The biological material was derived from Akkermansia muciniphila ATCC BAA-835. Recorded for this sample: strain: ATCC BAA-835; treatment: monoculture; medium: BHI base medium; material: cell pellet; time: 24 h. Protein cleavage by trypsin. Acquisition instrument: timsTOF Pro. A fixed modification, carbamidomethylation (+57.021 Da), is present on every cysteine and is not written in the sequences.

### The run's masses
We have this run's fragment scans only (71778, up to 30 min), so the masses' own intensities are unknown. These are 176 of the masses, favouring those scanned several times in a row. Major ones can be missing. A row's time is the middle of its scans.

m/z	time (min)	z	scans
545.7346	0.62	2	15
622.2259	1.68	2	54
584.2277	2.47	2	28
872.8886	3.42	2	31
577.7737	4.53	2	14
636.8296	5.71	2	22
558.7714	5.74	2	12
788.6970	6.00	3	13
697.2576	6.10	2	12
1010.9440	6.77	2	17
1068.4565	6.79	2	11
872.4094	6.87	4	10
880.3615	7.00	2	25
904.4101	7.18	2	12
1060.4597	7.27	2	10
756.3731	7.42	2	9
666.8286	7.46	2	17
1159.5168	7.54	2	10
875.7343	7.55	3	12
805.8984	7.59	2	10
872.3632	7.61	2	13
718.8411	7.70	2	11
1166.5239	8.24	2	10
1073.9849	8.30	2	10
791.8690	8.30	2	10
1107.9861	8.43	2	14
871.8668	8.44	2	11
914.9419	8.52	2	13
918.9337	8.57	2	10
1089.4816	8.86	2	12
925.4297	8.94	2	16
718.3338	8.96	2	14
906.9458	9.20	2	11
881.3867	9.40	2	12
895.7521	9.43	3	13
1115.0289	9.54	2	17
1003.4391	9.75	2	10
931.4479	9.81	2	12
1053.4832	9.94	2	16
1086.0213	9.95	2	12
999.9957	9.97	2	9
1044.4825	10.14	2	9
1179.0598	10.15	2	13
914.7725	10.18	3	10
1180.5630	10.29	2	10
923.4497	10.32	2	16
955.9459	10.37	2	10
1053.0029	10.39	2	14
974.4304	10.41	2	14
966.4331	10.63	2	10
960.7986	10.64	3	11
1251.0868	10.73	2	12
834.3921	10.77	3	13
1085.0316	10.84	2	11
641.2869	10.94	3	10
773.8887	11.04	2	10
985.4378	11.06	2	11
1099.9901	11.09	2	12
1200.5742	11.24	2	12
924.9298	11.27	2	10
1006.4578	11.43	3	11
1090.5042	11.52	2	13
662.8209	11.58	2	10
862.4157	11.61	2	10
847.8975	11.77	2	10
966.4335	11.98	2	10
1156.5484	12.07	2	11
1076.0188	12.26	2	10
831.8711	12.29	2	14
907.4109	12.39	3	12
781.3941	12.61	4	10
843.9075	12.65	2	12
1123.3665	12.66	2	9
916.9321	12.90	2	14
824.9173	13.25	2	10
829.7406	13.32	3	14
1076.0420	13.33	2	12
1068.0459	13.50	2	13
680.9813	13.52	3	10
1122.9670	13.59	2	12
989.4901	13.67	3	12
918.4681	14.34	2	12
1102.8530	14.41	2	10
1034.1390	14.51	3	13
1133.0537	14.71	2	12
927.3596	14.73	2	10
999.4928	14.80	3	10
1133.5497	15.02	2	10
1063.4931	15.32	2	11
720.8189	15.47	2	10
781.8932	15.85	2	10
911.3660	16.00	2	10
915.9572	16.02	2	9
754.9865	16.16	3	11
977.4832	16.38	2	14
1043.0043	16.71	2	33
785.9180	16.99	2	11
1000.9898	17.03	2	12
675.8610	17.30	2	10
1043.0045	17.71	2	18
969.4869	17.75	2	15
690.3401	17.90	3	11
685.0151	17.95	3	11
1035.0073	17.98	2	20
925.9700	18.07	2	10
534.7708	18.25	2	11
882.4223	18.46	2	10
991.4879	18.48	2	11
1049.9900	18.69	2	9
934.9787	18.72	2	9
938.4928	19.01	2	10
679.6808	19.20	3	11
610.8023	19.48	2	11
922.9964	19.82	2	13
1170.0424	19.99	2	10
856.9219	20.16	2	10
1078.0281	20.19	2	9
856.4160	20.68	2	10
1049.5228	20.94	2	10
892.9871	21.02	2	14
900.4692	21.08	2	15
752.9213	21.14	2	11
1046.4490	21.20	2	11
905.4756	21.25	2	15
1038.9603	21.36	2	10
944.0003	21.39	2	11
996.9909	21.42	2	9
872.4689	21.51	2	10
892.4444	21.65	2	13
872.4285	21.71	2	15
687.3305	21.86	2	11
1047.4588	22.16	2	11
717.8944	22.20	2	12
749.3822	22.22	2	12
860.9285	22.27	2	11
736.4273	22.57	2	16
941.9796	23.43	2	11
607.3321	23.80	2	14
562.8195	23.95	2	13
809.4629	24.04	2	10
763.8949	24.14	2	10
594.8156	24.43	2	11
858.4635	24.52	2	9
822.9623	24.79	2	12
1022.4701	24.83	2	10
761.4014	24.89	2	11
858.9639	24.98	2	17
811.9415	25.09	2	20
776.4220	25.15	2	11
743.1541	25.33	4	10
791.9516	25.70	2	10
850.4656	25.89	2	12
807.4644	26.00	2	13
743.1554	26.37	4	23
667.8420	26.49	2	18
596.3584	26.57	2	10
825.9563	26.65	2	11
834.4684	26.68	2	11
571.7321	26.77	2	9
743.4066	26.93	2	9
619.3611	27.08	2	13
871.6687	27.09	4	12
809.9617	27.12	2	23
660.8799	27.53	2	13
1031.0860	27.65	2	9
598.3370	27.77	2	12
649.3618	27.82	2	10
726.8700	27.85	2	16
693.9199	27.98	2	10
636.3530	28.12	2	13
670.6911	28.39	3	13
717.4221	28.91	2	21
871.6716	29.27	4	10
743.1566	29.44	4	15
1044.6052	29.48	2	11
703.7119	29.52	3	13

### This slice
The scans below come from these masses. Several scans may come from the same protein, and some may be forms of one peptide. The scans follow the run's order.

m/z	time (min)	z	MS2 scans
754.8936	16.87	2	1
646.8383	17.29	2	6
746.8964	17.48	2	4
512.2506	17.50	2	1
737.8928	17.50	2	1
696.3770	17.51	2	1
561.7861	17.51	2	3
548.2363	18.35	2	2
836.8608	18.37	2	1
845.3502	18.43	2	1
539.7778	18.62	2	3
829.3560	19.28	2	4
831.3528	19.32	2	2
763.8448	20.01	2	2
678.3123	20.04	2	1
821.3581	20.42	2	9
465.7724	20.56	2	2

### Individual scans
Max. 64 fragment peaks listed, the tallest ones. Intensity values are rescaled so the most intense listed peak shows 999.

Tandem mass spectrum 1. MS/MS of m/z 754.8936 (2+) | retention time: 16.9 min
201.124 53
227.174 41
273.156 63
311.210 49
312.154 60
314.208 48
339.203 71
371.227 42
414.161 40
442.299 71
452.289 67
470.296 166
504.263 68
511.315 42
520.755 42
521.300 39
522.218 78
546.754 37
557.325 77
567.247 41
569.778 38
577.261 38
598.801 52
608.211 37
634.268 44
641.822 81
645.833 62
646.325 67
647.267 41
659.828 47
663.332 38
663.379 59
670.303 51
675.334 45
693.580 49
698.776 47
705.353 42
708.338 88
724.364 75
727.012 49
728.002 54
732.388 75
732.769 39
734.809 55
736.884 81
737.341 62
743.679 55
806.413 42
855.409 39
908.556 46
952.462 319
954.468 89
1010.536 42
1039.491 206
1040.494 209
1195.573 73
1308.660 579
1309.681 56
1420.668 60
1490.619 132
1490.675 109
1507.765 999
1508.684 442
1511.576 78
Match: TVLGVSP[Oxidation]TYAELDK (30%)
Fragment assignments:
  504.263 y4
  952.462 y8
  1039.491 y9 +S
  569.778 y10^2+ +V
  1195.573 y11 +G
  1308.660 y12 +L
  201.124 b2 +TV
  314.208 b3 +L
  371.227 b4 +G
  470.296 b5 +V
  557.325 b6 +S
  645.833 y12-H2O^2+
  646.325 y12-NH3^2+
  452.289 b5-H2O
  442.299 a5
  1040.494 y9 isotope

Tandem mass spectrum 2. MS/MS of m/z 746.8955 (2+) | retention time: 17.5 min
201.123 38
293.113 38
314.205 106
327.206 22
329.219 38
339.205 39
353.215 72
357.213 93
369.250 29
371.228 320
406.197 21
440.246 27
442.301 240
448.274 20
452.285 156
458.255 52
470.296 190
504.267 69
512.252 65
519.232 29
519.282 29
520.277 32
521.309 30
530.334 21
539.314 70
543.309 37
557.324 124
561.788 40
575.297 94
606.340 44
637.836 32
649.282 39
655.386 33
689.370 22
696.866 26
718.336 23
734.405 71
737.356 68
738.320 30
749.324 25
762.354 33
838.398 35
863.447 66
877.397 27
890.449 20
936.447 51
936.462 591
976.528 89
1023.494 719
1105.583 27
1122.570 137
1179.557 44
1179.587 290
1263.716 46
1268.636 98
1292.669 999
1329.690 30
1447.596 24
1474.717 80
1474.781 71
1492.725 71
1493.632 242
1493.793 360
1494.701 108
Match: TVLGVSPTYAELDK (99%)
Fragment assignments:
  504.267 y4
  575.297 y5 +A
  936.462 y8 +PTY
  1023.494 y9 +S
  512.252 y9^2+
  1122.570 y10 +V
  561.788 y10^2+
  1179.587 y11 +G
  1292.669 y12 +L
  201.123 b2 +TV
  314.205 b3 +L
  371.228 b4 +G
  470.296 b5 +V
  557.324 b6 +S
  357.213 y3-H2O
  637.836 y12-H2O^2+
  353.215 b4-H2O
  452.285 b5-H2O
  539.314 b6-H2O
  442.301 a5
  369.250 VLGV internal

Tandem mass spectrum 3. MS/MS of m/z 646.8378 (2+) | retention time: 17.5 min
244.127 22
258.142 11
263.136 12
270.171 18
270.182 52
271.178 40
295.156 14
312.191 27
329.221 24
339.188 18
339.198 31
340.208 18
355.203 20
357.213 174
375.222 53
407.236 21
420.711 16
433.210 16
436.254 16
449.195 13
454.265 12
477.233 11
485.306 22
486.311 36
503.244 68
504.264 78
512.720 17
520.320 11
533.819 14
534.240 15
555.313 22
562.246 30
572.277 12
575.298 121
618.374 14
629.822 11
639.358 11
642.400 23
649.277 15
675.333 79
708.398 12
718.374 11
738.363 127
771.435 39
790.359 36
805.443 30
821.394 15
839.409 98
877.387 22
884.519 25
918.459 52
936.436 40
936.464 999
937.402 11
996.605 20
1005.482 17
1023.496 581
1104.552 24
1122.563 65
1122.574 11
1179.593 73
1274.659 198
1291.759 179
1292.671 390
Against scan 2, the neutral mass is about 200.12 Da lighter. The peaks in common include scan 2's y4, y5, y8, y9, y10 and y11. Moved by the same mass: scan 2's b5 to 270.182 (b3 here), b6 to 357.213 (b4 here).
Match: LGVSPTYAELDK (99%)
Fragment assignments:
  375.222 y3 +LDK
  504.264 y4 +E
  575.298 y5 +A
  738.363 y6 +Y
  839.409 y7 +T
  936.464 y8 +P
  1023.496 y9 +S
  1122.563 y10 +V
  1179.593 y11 +G
  270.182 b3 +LGV
  357.213 b4 +S
  454.265 b5 +P
  555.313 b6 +T
  718.374 b7 +Y
  918.459 b9 +AE
  244.127 y2-H2O
  821.394 y7-H2O
  1005.482 y9-H2O
  503.244 y9-H2O^2+
  1104.552 y10-H2O
  339.198 b4-H2O
  436.254 b5-H2O
  1292.671 precursor
  433.210 PTYA internal
  477.233 YAEL internal
  562.246 PTYAE internal
  675.333 PTYAEL internal

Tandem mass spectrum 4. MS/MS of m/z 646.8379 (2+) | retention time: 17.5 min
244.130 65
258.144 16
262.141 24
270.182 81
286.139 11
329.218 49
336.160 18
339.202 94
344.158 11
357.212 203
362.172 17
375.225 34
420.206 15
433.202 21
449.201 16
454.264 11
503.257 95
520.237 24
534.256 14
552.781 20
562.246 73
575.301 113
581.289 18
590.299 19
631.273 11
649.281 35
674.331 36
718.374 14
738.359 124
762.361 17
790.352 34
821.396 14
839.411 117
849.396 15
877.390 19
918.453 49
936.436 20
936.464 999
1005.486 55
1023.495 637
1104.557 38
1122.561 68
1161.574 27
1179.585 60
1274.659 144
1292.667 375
The same precursor as scan 3 and at about the same time. Recurring here: scan 3's y3, y5, y6, y7, y8, y9, y10 and y11.
Match: LGVSPTYAELDK (99%)
Fragment assignments:
  262.141 y2 +DK
  375.225 y3 +L
  575.301 y5 +AE
  738.359 y6 +Y
  839.411 y7 +T
  420.206 y7^2+
  936.464 y8 +P
  1023.495 y9 +S
  1122.561 y10 +V
  1179.585 y11 +G
  590.299 y11^2+
  270.182 b3 +LGV
  357.212 b4 +S
  454.264 b5 +P
  718.374 b7 +TY
  918.453 b9 +AE
  244.130 y2-H2O
  821.396 y7-H2O
  1005.486 y9-H2O
  1104.557 y10-H2O
  552.781 y10-H2O^2+
  1161.574 y11-H2O
  581.289 y11-H2O^2+
  339.202 b4-H2O
  329.218 a4
  1292.667 precursor
  286.139 SPT internal
  344.158 PTY-H2O internal
  362.172 PTY internal
  449.201 SPTY internal
  562.246 PTYAE internal

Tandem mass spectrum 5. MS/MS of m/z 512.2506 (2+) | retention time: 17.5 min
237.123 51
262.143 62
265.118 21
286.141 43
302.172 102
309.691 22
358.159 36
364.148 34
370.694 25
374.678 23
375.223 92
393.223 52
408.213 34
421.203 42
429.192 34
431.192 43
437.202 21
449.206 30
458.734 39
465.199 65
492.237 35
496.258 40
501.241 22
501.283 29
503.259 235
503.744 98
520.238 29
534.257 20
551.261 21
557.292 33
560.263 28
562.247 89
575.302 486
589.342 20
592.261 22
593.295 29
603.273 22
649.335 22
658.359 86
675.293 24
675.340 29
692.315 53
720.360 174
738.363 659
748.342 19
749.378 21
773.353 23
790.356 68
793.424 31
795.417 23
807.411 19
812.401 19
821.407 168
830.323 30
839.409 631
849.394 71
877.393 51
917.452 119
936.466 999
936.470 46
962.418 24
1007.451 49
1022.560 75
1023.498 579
Relative to scan 3, the neutral mass is about 269.17 Da lighter. Recurring here: that scan's y3, y5, y6, y7 and y8. Moved by the same mass: scan 3's b6 to 286.141 (b3 here), b7 to 449.206 (b4 here).
Match: SPTYAELDK (99%)
Fragment assignments:
  375.223 y3 +LDK
  575.302 y5 +AE
  738.363 y6 +Y
  839.409 y7 +T
  936.466 y8 +P
  286.141 b3 +SPT
  449.206 b4 +Y
  520.238 b5 +A
  877.393 b8 +ELD
  557.292 y5-H2O
  720.360 y6-H2O
  821.407 y7-H2O
  431.192 b4-H2O
  849.394 a8
  503.744 precursor-NH3^2+
  1023.498 precursor
  237.123 TY-CO internal
  265.118 TY internal
  358.159 ELD internal
  364.148 YAE internal
  465.199 TYAE internal
  562.247 PTYAE internal

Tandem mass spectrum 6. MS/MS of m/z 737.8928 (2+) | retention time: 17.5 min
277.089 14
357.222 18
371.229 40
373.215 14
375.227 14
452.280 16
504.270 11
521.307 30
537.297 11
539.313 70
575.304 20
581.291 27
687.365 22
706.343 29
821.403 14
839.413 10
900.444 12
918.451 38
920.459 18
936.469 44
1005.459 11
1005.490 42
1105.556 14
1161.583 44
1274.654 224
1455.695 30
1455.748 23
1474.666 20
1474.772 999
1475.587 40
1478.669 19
Compared with scan 2, the neutral mass is about 18.01 Da lighter. Shared peaks include that scan's b4, y4, y5 and y8. Moved by the same mass: that scan's b6 to 539.313, y9 to 1005.490, y11 to 1161.583, y12 to 1274.654.
Match: TVLGVS[Dehydrated]PTYAELDK (90%)
Fragment assignments:
  375.227 y3 +LDK
  504.270 y4 +E
  575.304 y5 +A
  839.413 y7 +TY
  936.469 y8 +P
  1005.490 y9 +S[Dehydrated]
  1161.583 y11 +GV
  581.291 y11^2+
  1274.654 y12 +L
  687.365 y13^2+ +V
  371.229 b4
  539.313 b6 +VS[Dehydrated]
  821.403 y7-H2O
  918.451 y8-H2O
  452.280 b5-H2O
  521.307 b6-H2O
  1474.772 precursor

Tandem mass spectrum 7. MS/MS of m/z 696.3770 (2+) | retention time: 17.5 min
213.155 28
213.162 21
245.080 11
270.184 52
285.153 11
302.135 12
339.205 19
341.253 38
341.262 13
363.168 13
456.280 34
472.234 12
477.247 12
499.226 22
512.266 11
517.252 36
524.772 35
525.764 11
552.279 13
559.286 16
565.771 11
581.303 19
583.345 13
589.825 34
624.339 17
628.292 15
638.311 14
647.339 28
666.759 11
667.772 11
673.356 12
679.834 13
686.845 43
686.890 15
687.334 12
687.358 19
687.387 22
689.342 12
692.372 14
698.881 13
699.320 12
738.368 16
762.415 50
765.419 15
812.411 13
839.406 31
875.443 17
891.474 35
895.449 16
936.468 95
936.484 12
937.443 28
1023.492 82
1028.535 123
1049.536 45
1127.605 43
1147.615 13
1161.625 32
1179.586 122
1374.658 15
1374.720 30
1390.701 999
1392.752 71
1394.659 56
Compared with scan 4, the neutral mass is about 99.08 Da heavier. Shared peaks include scan 4's y6, y7, y8, y9 and y11. Shifted by that mass: that scan's b4 to 456.280 (b5 here).
Match: VLGVSPTYAELDK (90%)
Fragment assignments:
  738.368 y6
  839.406 y7 +T
  936.468 y8 +P
  1023.492 y9 +S
  1179.586 y11 +GV
  213.162 b2 +VL
  270.184 b3 +G
  456.280 b5 +VS
  581.303 y11-H2O^2+
  687.358 precursor-H2O^2+

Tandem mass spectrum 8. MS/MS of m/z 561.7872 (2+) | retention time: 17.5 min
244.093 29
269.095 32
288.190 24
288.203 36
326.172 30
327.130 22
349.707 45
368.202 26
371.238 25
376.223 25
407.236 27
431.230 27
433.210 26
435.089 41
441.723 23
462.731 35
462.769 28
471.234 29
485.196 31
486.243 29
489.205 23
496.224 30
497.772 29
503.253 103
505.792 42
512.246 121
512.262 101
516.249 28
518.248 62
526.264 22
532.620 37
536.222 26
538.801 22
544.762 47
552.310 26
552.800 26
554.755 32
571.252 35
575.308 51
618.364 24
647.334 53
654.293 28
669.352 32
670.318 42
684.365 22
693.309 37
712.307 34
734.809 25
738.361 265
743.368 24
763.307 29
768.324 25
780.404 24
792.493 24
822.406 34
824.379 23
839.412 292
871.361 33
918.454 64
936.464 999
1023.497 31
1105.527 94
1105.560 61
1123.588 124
Against scan 5, the neutral mass is about 99.07 Da heavier. The peaks in common include scan 5's y5, y6, y7 and y8.
Match: VSPTYAELDK (99%)
Fragment assignments:
  575.308 y5
  738.361 y6 +Y
  839.412 y7 +T
  936.464 y8 +P
  1023.497 y9 +S
  512.246 y9^2+
  918.454 y8-H2O
  503.253 y9-H2O^2+
  433.210 PTYA internal

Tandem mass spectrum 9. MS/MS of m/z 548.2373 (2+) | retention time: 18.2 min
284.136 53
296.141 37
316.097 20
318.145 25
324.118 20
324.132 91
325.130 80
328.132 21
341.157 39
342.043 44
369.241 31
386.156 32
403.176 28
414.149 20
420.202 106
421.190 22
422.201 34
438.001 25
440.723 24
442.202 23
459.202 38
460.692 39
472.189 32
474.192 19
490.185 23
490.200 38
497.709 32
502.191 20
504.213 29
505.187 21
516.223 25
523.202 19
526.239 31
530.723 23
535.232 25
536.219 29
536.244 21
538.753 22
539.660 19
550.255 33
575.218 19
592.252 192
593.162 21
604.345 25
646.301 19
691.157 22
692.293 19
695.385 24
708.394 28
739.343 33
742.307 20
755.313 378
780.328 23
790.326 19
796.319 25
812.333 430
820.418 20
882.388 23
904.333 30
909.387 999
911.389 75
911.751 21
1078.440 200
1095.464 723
Match: WPGYGDNMR (99%)
Fragment assignments:
  420.202 y3 +NMR
  535.232 y4 +D
  592.252 y5 +G
  755.313 y6 +Y
  812.333 y7 +G
  909.387 y8 +P
  284.136 b2 +WP
  341.157 b3 +G
  790.326 b7
  403.176 y3-NH3
  575.218 y5-NH3
  904.333 b8-NH3
  1095.464 precursor
  318.145 PGY internal

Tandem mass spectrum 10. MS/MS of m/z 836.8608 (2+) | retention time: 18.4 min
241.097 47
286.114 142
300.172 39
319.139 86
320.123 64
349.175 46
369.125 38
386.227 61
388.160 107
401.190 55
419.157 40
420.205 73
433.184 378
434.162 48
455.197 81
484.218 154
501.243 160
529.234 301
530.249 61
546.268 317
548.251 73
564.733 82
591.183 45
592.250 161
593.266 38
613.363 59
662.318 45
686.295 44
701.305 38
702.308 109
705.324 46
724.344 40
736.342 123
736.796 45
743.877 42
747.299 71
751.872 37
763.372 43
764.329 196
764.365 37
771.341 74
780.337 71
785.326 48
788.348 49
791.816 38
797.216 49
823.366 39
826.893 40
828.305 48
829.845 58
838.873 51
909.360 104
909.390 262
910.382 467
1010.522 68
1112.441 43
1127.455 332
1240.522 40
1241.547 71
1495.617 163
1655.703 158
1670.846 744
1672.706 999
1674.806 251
Match: NGNFIW[Dioxidation]PGYGDNMR (40%)
Fragment assignments:
  420.205 y3 +NMR
  592.250 y5 +GD
  909.390 y8 +PGY
  455.197 y8^2+
  1127.455 y9 +W[Dioxidation]
  1240.522 y10 +I
  286.114 b3 +NGN
  433.184 b4 +F
  546.268 b5 +I
  764.329 b6 +W[Dioxidation]
  771.341 y13-NH3^2+
  529.234 b5-NH3
  747.299 b6-NH3
  736.342 a6
  1672.706 precursor
  319.139 GNF internal

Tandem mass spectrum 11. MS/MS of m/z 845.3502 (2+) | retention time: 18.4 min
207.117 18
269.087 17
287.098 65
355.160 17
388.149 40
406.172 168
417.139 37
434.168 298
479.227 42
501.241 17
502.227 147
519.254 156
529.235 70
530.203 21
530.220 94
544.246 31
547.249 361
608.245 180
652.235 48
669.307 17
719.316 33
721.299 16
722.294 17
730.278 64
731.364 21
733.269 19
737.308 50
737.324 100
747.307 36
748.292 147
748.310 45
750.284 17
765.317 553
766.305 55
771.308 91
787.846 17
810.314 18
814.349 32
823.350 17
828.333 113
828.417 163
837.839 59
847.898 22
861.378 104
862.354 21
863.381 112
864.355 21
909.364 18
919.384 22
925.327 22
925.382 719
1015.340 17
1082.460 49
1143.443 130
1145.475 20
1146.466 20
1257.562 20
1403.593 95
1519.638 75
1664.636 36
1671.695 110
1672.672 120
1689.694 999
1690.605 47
Match: DGNFIW[Dioxidation]PGYGDNM[Oxidation]R (90%)
Fragment assignments:
  608.245 y5
  771.308 y6 +Y
  828.333 y7 +G
  925.382 y8 +P
  1143.443 y9 +W[Dioxidation]
  1403.593 y11 +FI
  787.846 y13^2+ +GN
  287.098 b3 +DGN
  434.168 b4 +F
  547.249 b5 +I
  765.317 b6 +W[Dioxidation]
  919.384 b8 +PG
  1082.460 b9 +Y
  544.246 y5-CH4SO
  810.314 y7-H2O
  861.378 y8-CH4SO
  269.087 b3-H2O
  417.139 b4-NH3
  529.235 b5-H2O
  530.220 b5-NH3
  747.307 b6-H2O
  748.292 b6-NH3
  406.172 a4
  519.254 a5
  737.324 a6
  1689.694 precursor
  479.227 FIW[Dioxidation] internal

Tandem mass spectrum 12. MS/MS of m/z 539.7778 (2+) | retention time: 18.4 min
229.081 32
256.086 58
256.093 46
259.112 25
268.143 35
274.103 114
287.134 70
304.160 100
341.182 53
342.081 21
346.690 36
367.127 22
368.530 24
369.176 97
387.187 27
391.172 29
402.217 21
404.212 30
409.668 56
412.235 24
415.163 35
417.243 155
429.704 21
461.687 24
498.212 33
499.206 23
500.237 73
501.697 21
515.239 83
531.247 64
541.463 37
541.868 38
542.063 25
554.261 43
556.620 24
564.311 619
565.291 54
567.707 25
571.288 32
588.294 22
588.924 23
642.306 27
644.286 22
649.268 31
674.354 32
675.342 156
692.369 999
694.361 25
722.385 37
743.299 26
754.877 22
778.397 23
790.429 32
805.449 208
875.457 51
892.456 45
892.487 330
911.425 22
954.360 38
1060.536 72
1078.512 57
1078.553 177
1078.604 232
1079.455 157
Match: DASLQFLER (99%)
Fragment assignments:
  304.160 y2 +ER
  417.243 y3 +L
  564.311 y4 +F
  692.369 y5 +Q
  346.690 y5^2+
  805.449 y6 +L
  892.487 y7 +S
  274.103 b3 +DAS
  387.187 b4 +L
  515.239 b5 +Q
  287.134 y2-NH3
  674.354 y5-H2O
  675.342 y5-NH3
  875.457 y7-NH3
  256.093 b3-H2O
  369.176 b4-H2O
  498.212 b5-NH3
  1078.553 precursor

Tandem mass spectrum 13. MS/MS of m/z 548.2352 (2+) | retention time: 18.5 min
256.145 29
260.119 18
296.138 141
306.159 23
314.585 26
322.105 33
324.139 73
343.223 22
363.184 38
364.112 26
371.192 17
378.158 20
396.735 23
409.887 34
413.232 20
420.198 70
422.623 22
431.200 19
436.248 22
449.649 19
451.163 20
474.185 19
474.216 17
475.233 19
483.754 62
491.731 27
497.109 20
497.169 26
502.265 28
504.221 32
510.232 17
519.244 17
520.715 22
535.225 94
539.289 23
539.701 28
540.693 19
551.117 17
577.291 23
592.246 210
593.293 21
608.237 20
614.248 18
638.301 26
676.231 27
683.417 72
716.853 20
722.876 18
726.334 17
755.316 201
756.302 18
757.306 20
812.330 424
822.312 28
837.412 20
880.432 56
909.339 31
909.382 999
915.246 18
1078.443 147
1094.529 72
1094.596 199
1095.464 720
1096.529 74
Same precursor as scan 9 and at about the same time. The peaks in common include that scan's y3, y4, y5, y6, y7 and y8.
Match: WPGYGDNMR (99%)
Fragment assignments:
  306.159 y2 +MR
  420.198 y3 +N
  535.225 y4 +D
  592.246 y5 +G
  755.316 y6 +Y
  378.158 y6^2+
  812.330 y7 +G
  909.382 y8 +P
  504.221 b4
  256.145 a2
  1095.464 precursor

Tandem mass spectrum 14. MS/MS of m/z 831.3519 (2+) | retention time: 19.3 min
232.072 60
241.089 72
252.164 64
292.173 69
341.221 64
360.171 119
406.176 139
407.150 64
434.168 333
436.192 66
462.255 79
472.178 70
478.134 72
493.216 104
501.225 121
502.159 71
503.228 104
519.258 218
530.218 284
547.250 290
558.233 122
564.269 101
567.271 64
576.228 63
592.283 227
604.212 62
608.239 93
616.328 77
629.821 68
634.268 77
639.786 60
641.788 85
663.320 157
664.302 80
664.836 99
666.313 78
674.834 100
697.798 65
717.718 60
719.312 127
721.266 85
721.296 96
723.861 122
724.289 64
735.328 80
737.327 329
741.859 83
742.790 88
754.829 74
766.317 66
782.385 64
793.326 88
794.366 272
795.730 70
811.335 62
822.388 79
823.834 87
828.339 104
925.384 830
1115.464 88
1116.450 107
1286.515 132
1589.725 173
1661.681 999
Match: DGNFIW[Trp->Kynurenin]PGYGDNM[Oxidation]R (40%)
Fragment assignments:
  436.192 y3 +NM[Oxidation]R
  608.239 y5 +GD
  828.339 y7 +GY
  925.384 y8 +P
  1115.464 y9 +W[Trp->Kynurenin]
  558.233 y9^2+
  434.168 b4
  547.250 b5 +I
  737.327 b6 +W[Trp->Kynurenin]
  530.218 b5-NH3
  719.312 b6-H2O
  519.258 a5

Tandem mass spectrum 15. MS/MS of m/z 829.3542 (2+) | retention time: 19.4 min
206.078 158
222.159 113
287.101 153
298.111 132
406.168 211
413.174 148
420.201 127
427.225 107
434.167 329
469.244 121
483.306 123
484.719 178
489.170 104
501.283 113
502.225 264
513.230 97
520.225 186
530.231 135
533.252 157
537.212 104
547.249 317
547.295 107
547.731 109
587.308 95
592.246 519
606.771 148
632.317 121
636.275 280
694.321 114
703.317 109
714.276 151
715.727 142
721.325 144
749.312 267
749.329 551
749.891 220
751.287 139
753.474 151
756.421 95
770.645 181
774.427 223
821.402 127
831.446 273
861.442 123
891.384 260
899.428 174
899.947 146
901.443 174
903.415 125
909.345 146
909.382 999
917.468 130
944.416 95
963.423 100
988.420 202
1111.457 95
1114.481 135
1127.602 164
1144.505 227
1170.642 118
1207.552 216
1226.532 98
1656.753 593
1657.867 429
Compared with scan 11, this peptide measures about 31.99 Da lighter. The peaks in common include scan 11's b3, b4 and b5. Moved by the same mass: that scan's y9 to 1111.457.
Match: DGNFIW[Oxidation]PGYGDNMR (98%)
Fragment assignments:
  420.201 y3 +NMR
  592.246 y5 +GD
  909.382 y8 +PGY
  1111.457 y9 +W[Oxidation]
  287.101 b3 +DGN
  434.167 b4 +F
  547.249 b5 +I
  749.329 b6 +W[Oxidation]
  903.415 b8 +PG
  891.384 y8-H2O
  547.731 y9-NH3^2+
  530.231 b5-NH3
  406.168 a4
  721.325 a6

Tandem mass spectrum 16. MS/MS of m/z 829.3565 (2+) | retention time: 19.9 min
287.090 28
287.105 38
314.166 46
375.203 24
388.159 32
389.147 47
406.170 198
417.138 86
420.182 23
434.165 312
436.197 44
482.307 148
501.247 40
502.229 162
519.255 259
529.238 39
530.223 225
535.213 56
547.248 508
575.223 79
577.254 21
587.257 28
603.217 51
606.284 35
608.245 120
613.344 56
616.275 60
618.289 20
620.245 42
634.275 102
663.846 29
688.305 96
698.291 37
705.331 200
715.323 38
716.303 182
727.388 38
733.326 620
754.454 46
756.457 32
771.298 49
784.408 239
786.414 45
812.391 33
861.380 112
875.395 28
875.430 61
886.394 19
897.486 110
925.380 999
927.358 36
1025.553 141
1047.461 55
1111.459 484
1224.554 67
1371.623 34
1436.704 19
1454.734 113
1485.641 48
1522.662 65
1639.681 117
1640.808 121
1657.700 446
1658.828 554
The same precursor as scan 15 and at about the same time. A modification may sit on another residue here, which would move the fragments between the two sites. The peaks in common include that scan's b4, b5 and y9.
Match: DGNFIWPGYGDNM[Oxidation]R (99%)
Fragment assignments:
  436.197 y3 +NM[Oxidation]R
  608.245 y5 +GD
  771.298 y6 +Y
  925.380 y8 +PG
  1111.459 y9 +W
  1224.554 y10 +I
  1371.623 y11 +F
  1485.641 y12 +N
  434.165 b4
  547.248 b5 +I
  733.326 b6 +W
  861.380 y8-CH4SO
  1047.461 y9-CH4SO
  417.138 b4-NH3
  529.238 b5-H2O
  530.223 b5-NH3
  715.323 b6-H2O
  716.303 b6-NH3
  406.170 a4
  519.255 a5
  705.331 a6
  1657.700 precursor
  375.203 NFI internal
Further peaks fit a co-eluting peptide: GFAGSDVQIGNMPLPR, charge 2, m/z 829.91; its peaks: y4 482.307, b6 535.213, y5 613.344, y6 727.388, y7 784.408, y9 1025.553, y14 1454.734

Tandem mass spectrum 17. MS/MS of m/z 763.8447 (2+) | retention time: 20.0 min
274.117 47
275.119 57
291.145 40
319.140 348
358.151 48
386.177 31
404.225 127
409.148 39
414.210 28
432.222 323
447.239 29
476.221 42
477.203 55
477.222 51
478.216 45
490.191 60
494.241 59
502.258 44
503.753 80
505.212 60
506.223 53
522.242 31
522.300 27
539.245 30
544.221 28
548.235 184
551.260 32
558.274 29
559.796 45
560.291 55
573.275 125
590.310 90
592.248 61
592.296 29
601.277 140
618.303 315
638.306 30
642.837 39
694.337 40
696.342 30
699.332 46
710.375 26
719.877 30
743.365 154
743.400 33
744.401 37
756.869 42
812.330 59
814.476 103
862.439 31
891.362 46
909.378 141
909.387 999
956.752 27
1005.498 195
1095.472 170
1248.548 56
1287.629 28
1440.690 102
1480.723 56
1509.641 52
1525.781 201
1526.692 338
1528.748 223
Relative to scan 9, this peptide measures about 431.21 Da heavier. Recurring here: that scan's y5, y7 and y8.
Match: GNFIWPGYGDNMR (90%)
Fragment assignments:
  592.248 y5
  812.330 y7 +GY
  909.387 y8 +P
  1095.472 y9 +W
  548.235 y9^2+
  319.140 b3 +GNF
  432.222 b4 +I
  618.303 b5 +W
  414.210 b4-H2O
  601.277 b5-NH3
  291.145 a3
  404.225 a4
  590.310 a5
  447.239 FIW internal
  490.191 PGYGD internal

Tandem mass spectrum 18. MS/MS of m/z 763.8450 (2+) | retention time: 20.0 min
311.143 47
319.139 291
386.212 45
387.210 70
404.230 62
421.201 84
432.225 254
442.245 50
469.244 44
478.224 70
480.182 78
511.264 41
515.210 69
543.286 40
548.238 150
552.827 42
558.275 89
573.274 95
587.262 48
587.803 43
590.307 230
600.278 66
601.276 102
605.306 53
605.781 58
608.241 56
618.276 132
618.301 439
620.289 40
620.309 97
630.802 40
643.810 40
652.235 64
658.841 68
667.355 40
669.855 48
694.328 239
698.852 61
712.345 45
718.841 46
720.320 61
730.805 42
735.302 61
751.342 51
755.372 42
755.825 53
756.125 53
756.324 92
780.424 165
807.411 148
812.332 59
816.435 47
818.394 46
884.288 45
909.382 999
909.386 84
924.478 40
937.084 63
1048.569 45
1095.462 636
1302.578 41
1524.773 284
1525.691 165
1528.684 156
Same precursor as scan 17 and at about the same time. Shared peaks include that scan's b3, b4, b5, y7, y8, y9 and y9^2+.
Match: GNFIWPGYGDNMR (60%)
Fragment assignments:
  812.332 y7
  909.386 y8 +P
  1095.462 y9 +W
  548.238 y9^2+
  319.139 b3 +GNF
  432.225 b4 +I
  618.301 b5 +W
  601.276 b5-NH3
  404.230 a4
  590.307 a5

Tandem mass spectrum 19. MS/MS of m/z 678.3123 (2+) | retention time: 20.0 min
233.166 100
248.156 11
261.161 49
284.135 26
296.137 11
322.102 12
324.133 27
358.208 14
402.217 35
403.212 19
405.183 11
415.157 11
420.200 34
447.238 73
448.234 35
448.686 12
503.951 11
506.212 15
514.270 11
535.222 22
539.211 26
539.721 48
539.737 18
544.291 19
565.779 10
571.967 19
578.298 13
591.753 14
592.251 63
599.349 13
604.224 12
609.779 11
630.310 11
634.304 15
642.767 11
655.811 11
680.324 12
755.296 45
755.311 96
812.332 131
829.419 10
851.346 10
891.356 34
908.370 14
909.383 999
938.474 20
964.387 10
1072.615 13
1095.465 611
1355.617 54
Relative to scan 17, this peptide measures about 171.06 Da lighter. Shared peaks include scan 17's y5, y7, y8 and y9. Shifted by that mass: scan 17's b4 to 261.161 (b2 here), b5 to 447.238 (b3 here).
Match: FIWPGYGDNMR (99%)
Fragment assignments:
  420.200 y3 +NMR
  535.222 y4 +D
  592.251 y5 +G
  755.311 y6 +Y
  812.332 y7 +G
  909.383 y8 +P
  1095.465 y9 +W
  261.161 b2 +FI
  447.238 b3 +W
  544.291 b4 +P
  539.721 y9-NH3^2+
  233.166 a2
  1355.617 precursor

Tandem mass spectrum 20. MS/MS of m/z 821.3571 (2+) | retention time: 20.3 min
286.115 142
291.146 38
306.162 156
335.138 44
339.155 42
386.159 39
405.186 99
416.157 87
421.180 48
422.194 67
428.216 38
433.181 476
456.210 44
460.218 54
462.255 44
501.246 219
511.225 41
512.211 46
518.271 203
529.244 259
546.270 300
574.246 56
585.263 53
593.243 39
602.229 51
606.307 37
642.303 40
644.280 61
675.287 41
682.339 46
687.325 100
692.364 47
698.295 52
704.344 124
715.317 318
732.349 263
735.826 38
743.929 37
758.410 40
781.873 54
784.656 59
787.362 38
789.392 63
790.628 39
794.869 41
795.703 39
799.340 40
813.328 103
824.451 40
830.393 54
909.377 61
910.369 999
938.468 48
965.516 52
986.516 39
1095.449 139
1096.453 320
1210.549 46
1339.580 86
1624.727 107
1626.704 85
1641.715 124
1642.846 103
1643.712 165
Match: NGNFIWPGYGDN[Deamidated]MR (99%)
Fragment assignments:
  306.162 y2 +MR
  421.180 y3 +N[Deamidated]
  593.243 y5 +GD
  813.328 y7 +GY
  910.369 y8 +P
  1096.453 y9 +W
  735.826 y12^2+ +NFI
  286.115 b3 +NGN
  433.181 b4 +F
  546.270 b5 +I
  732.349 b6 +W
  1339.580 y11-NH3
  416.157 b4-NH3
  529.244 b5-NH3
  715.317 b6-NH3
  405.186 a4
  518.271 a5
  1641.715 precursor

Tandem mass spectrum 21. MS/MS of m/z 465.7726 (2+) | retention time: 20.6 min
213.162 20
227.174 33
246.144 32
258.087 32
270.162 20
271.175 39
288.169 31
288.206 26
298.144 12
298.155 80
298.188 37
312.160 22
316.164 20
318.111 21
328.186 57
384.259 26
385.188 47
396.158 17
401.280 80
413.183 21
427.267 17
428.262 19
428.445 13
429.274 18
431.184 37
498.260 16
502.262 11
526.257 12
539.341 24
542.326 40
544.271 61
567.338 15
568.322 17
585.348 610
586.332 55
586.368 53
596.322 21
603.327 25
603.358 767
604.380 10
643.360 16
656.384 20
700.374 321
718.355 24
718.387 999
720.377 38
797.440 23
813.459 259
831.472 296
Match: VLDW[Oxidation]ILR (90%)
Fragment assignments:
  288.206 y2 +LR
  401.280 y3 +I
  603.358 y4 +W[Oxidation]
  718.387 y5 +D
  831.472 y6 +L
  213.162 b2 +VL
  328.186 b3 +D
  271.175 y2-NH3
  384.259 y3-NH3
  585.348 y4-H2O
  586.332 y4-NH3
  700.374 y5-H2O
  813.459 y6-H2O
  227.174 IL internal
  288.169 W[Oxidation]I-CO internal
  316.164 W[Oxidation]I internal
  318.111 DW[Oxidation] internal

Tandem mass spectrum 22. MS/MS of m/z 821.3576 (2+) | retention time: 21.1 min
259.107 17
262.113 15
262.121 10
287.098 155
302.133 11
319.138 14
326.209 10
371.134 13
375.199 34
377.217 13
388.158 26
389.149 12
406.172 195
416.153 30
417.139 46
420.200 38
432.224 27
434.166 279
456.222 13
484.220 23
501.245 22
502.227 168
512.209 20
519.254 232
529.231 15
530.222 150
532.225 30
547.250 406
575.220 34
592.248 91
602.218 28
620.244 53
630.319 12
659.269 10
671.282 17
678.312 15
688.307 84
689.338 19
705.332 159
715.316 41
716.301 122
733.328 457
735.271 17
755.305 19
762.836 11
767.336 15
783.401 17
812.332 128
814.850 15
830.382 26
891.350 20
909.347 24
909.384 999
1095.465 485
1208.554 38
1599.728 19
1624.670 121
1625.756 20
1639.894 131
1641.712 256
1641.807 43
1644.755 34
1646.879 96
Compared with scan 15, this peptide measures about 15.99 Da lighter. Recurring here: scan 15's b3, b4, b5, y3, y5 and y8. Shifted by that mass: scan 15's b6 to 733.328, y9 to 1095.465.
Match: DGNFIWPGYGDNMR (99%)
Fragment assignments:
  420.200 y3 +NMR
  592.248 y5 +GD
  755.305 y6 +Y
  812.332 y7 +G
  909.384 y8 +P
  1095.465 y9 +W
  1208.554 y10 +I
  678.312 y11^2+ +F
  287.098 b3 +DGN
  434.166 b4 +F
  547.250 b5 +I
  733.328 b6 +W
  830.382 b7 +P
  575.220 y5-NH3
  416.153 b4-H2O
  417.139 b4-NH3
  530.222 b5-NH3
  715.316 b6-H2O
  716.301 b6-NH3
  406.172 a4
  519.254 a5
  705.332 a6
  1641.712 precursor
  319.138 GNF internal
  375.199 NFI internal
  432.224 GNFI internal

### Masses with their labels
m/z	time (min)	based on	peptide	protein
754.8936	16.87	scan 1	TVLGVSP[Oxidation]TYAELDK (only a guess)	pckG, if the peptide is right
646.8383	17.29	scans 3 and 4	LGVSPTYAELDK	pckG
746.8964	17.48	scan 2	TVLGVSPTYAELDK	pckG
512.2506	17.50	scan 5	SPTYAELDK	pckG
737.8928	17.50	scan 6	TVLGVS[Dehydrated]PTYAELDK	pckG
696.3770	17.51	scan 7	VLGVSPTYAELDK	pckG
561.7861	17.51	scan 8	VSPTYAELDK	pckG
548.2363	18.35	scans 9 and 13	WPGYGDNMR	pckG
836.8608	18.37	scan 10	NGNFIW[Dioxidation]PGYGDNMR (only a guess)	pckG, if the peptide is right
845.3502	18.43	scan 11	DGNFIW[Dioxidation]PGYGDNM[Oxidation]R	pckG (or a close relative)
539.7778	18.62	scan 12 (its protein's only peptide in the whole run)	DASLQFLER	Aspartyl protease (A0A2N8HGB8) (rests on one peptide)
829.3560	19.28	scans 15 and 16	DGNFIWPGYGDNM[Oxidation]R	pckG (or a close relative)
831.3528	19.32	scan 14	DGNFIW[Trp->Kynurenin]PGYGDNM[Oxidation]R (only a guess)	pckG (or a close relative), if the peptide is right
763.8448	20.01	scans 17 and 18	GNFIWPGYGDNMR	pckG
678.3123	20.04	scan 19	FIWPGYGDNMR	pckG
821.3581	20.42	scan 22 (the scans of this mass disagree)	DGNFIWPGYGDNMR	pckG (or a close relative)
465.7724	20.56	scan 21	VLDW[Oxidation]ILR	pckG

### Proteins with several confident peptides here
- Scans 2, 3, 4, 5, 6, 7, 8, 9, 11, 13, 15, 16, 17, 19, 20, 21 and 22: 11 peptides of Phosphoenolpyruvate carboxykinase [GTP] (pckG, B2URF0). These scans cover residues 509-529 and 540-553 of its 608 residues. 1 of the peptides could also come from a close relative. Scans 1, 10, 14 and 18 may belong here too.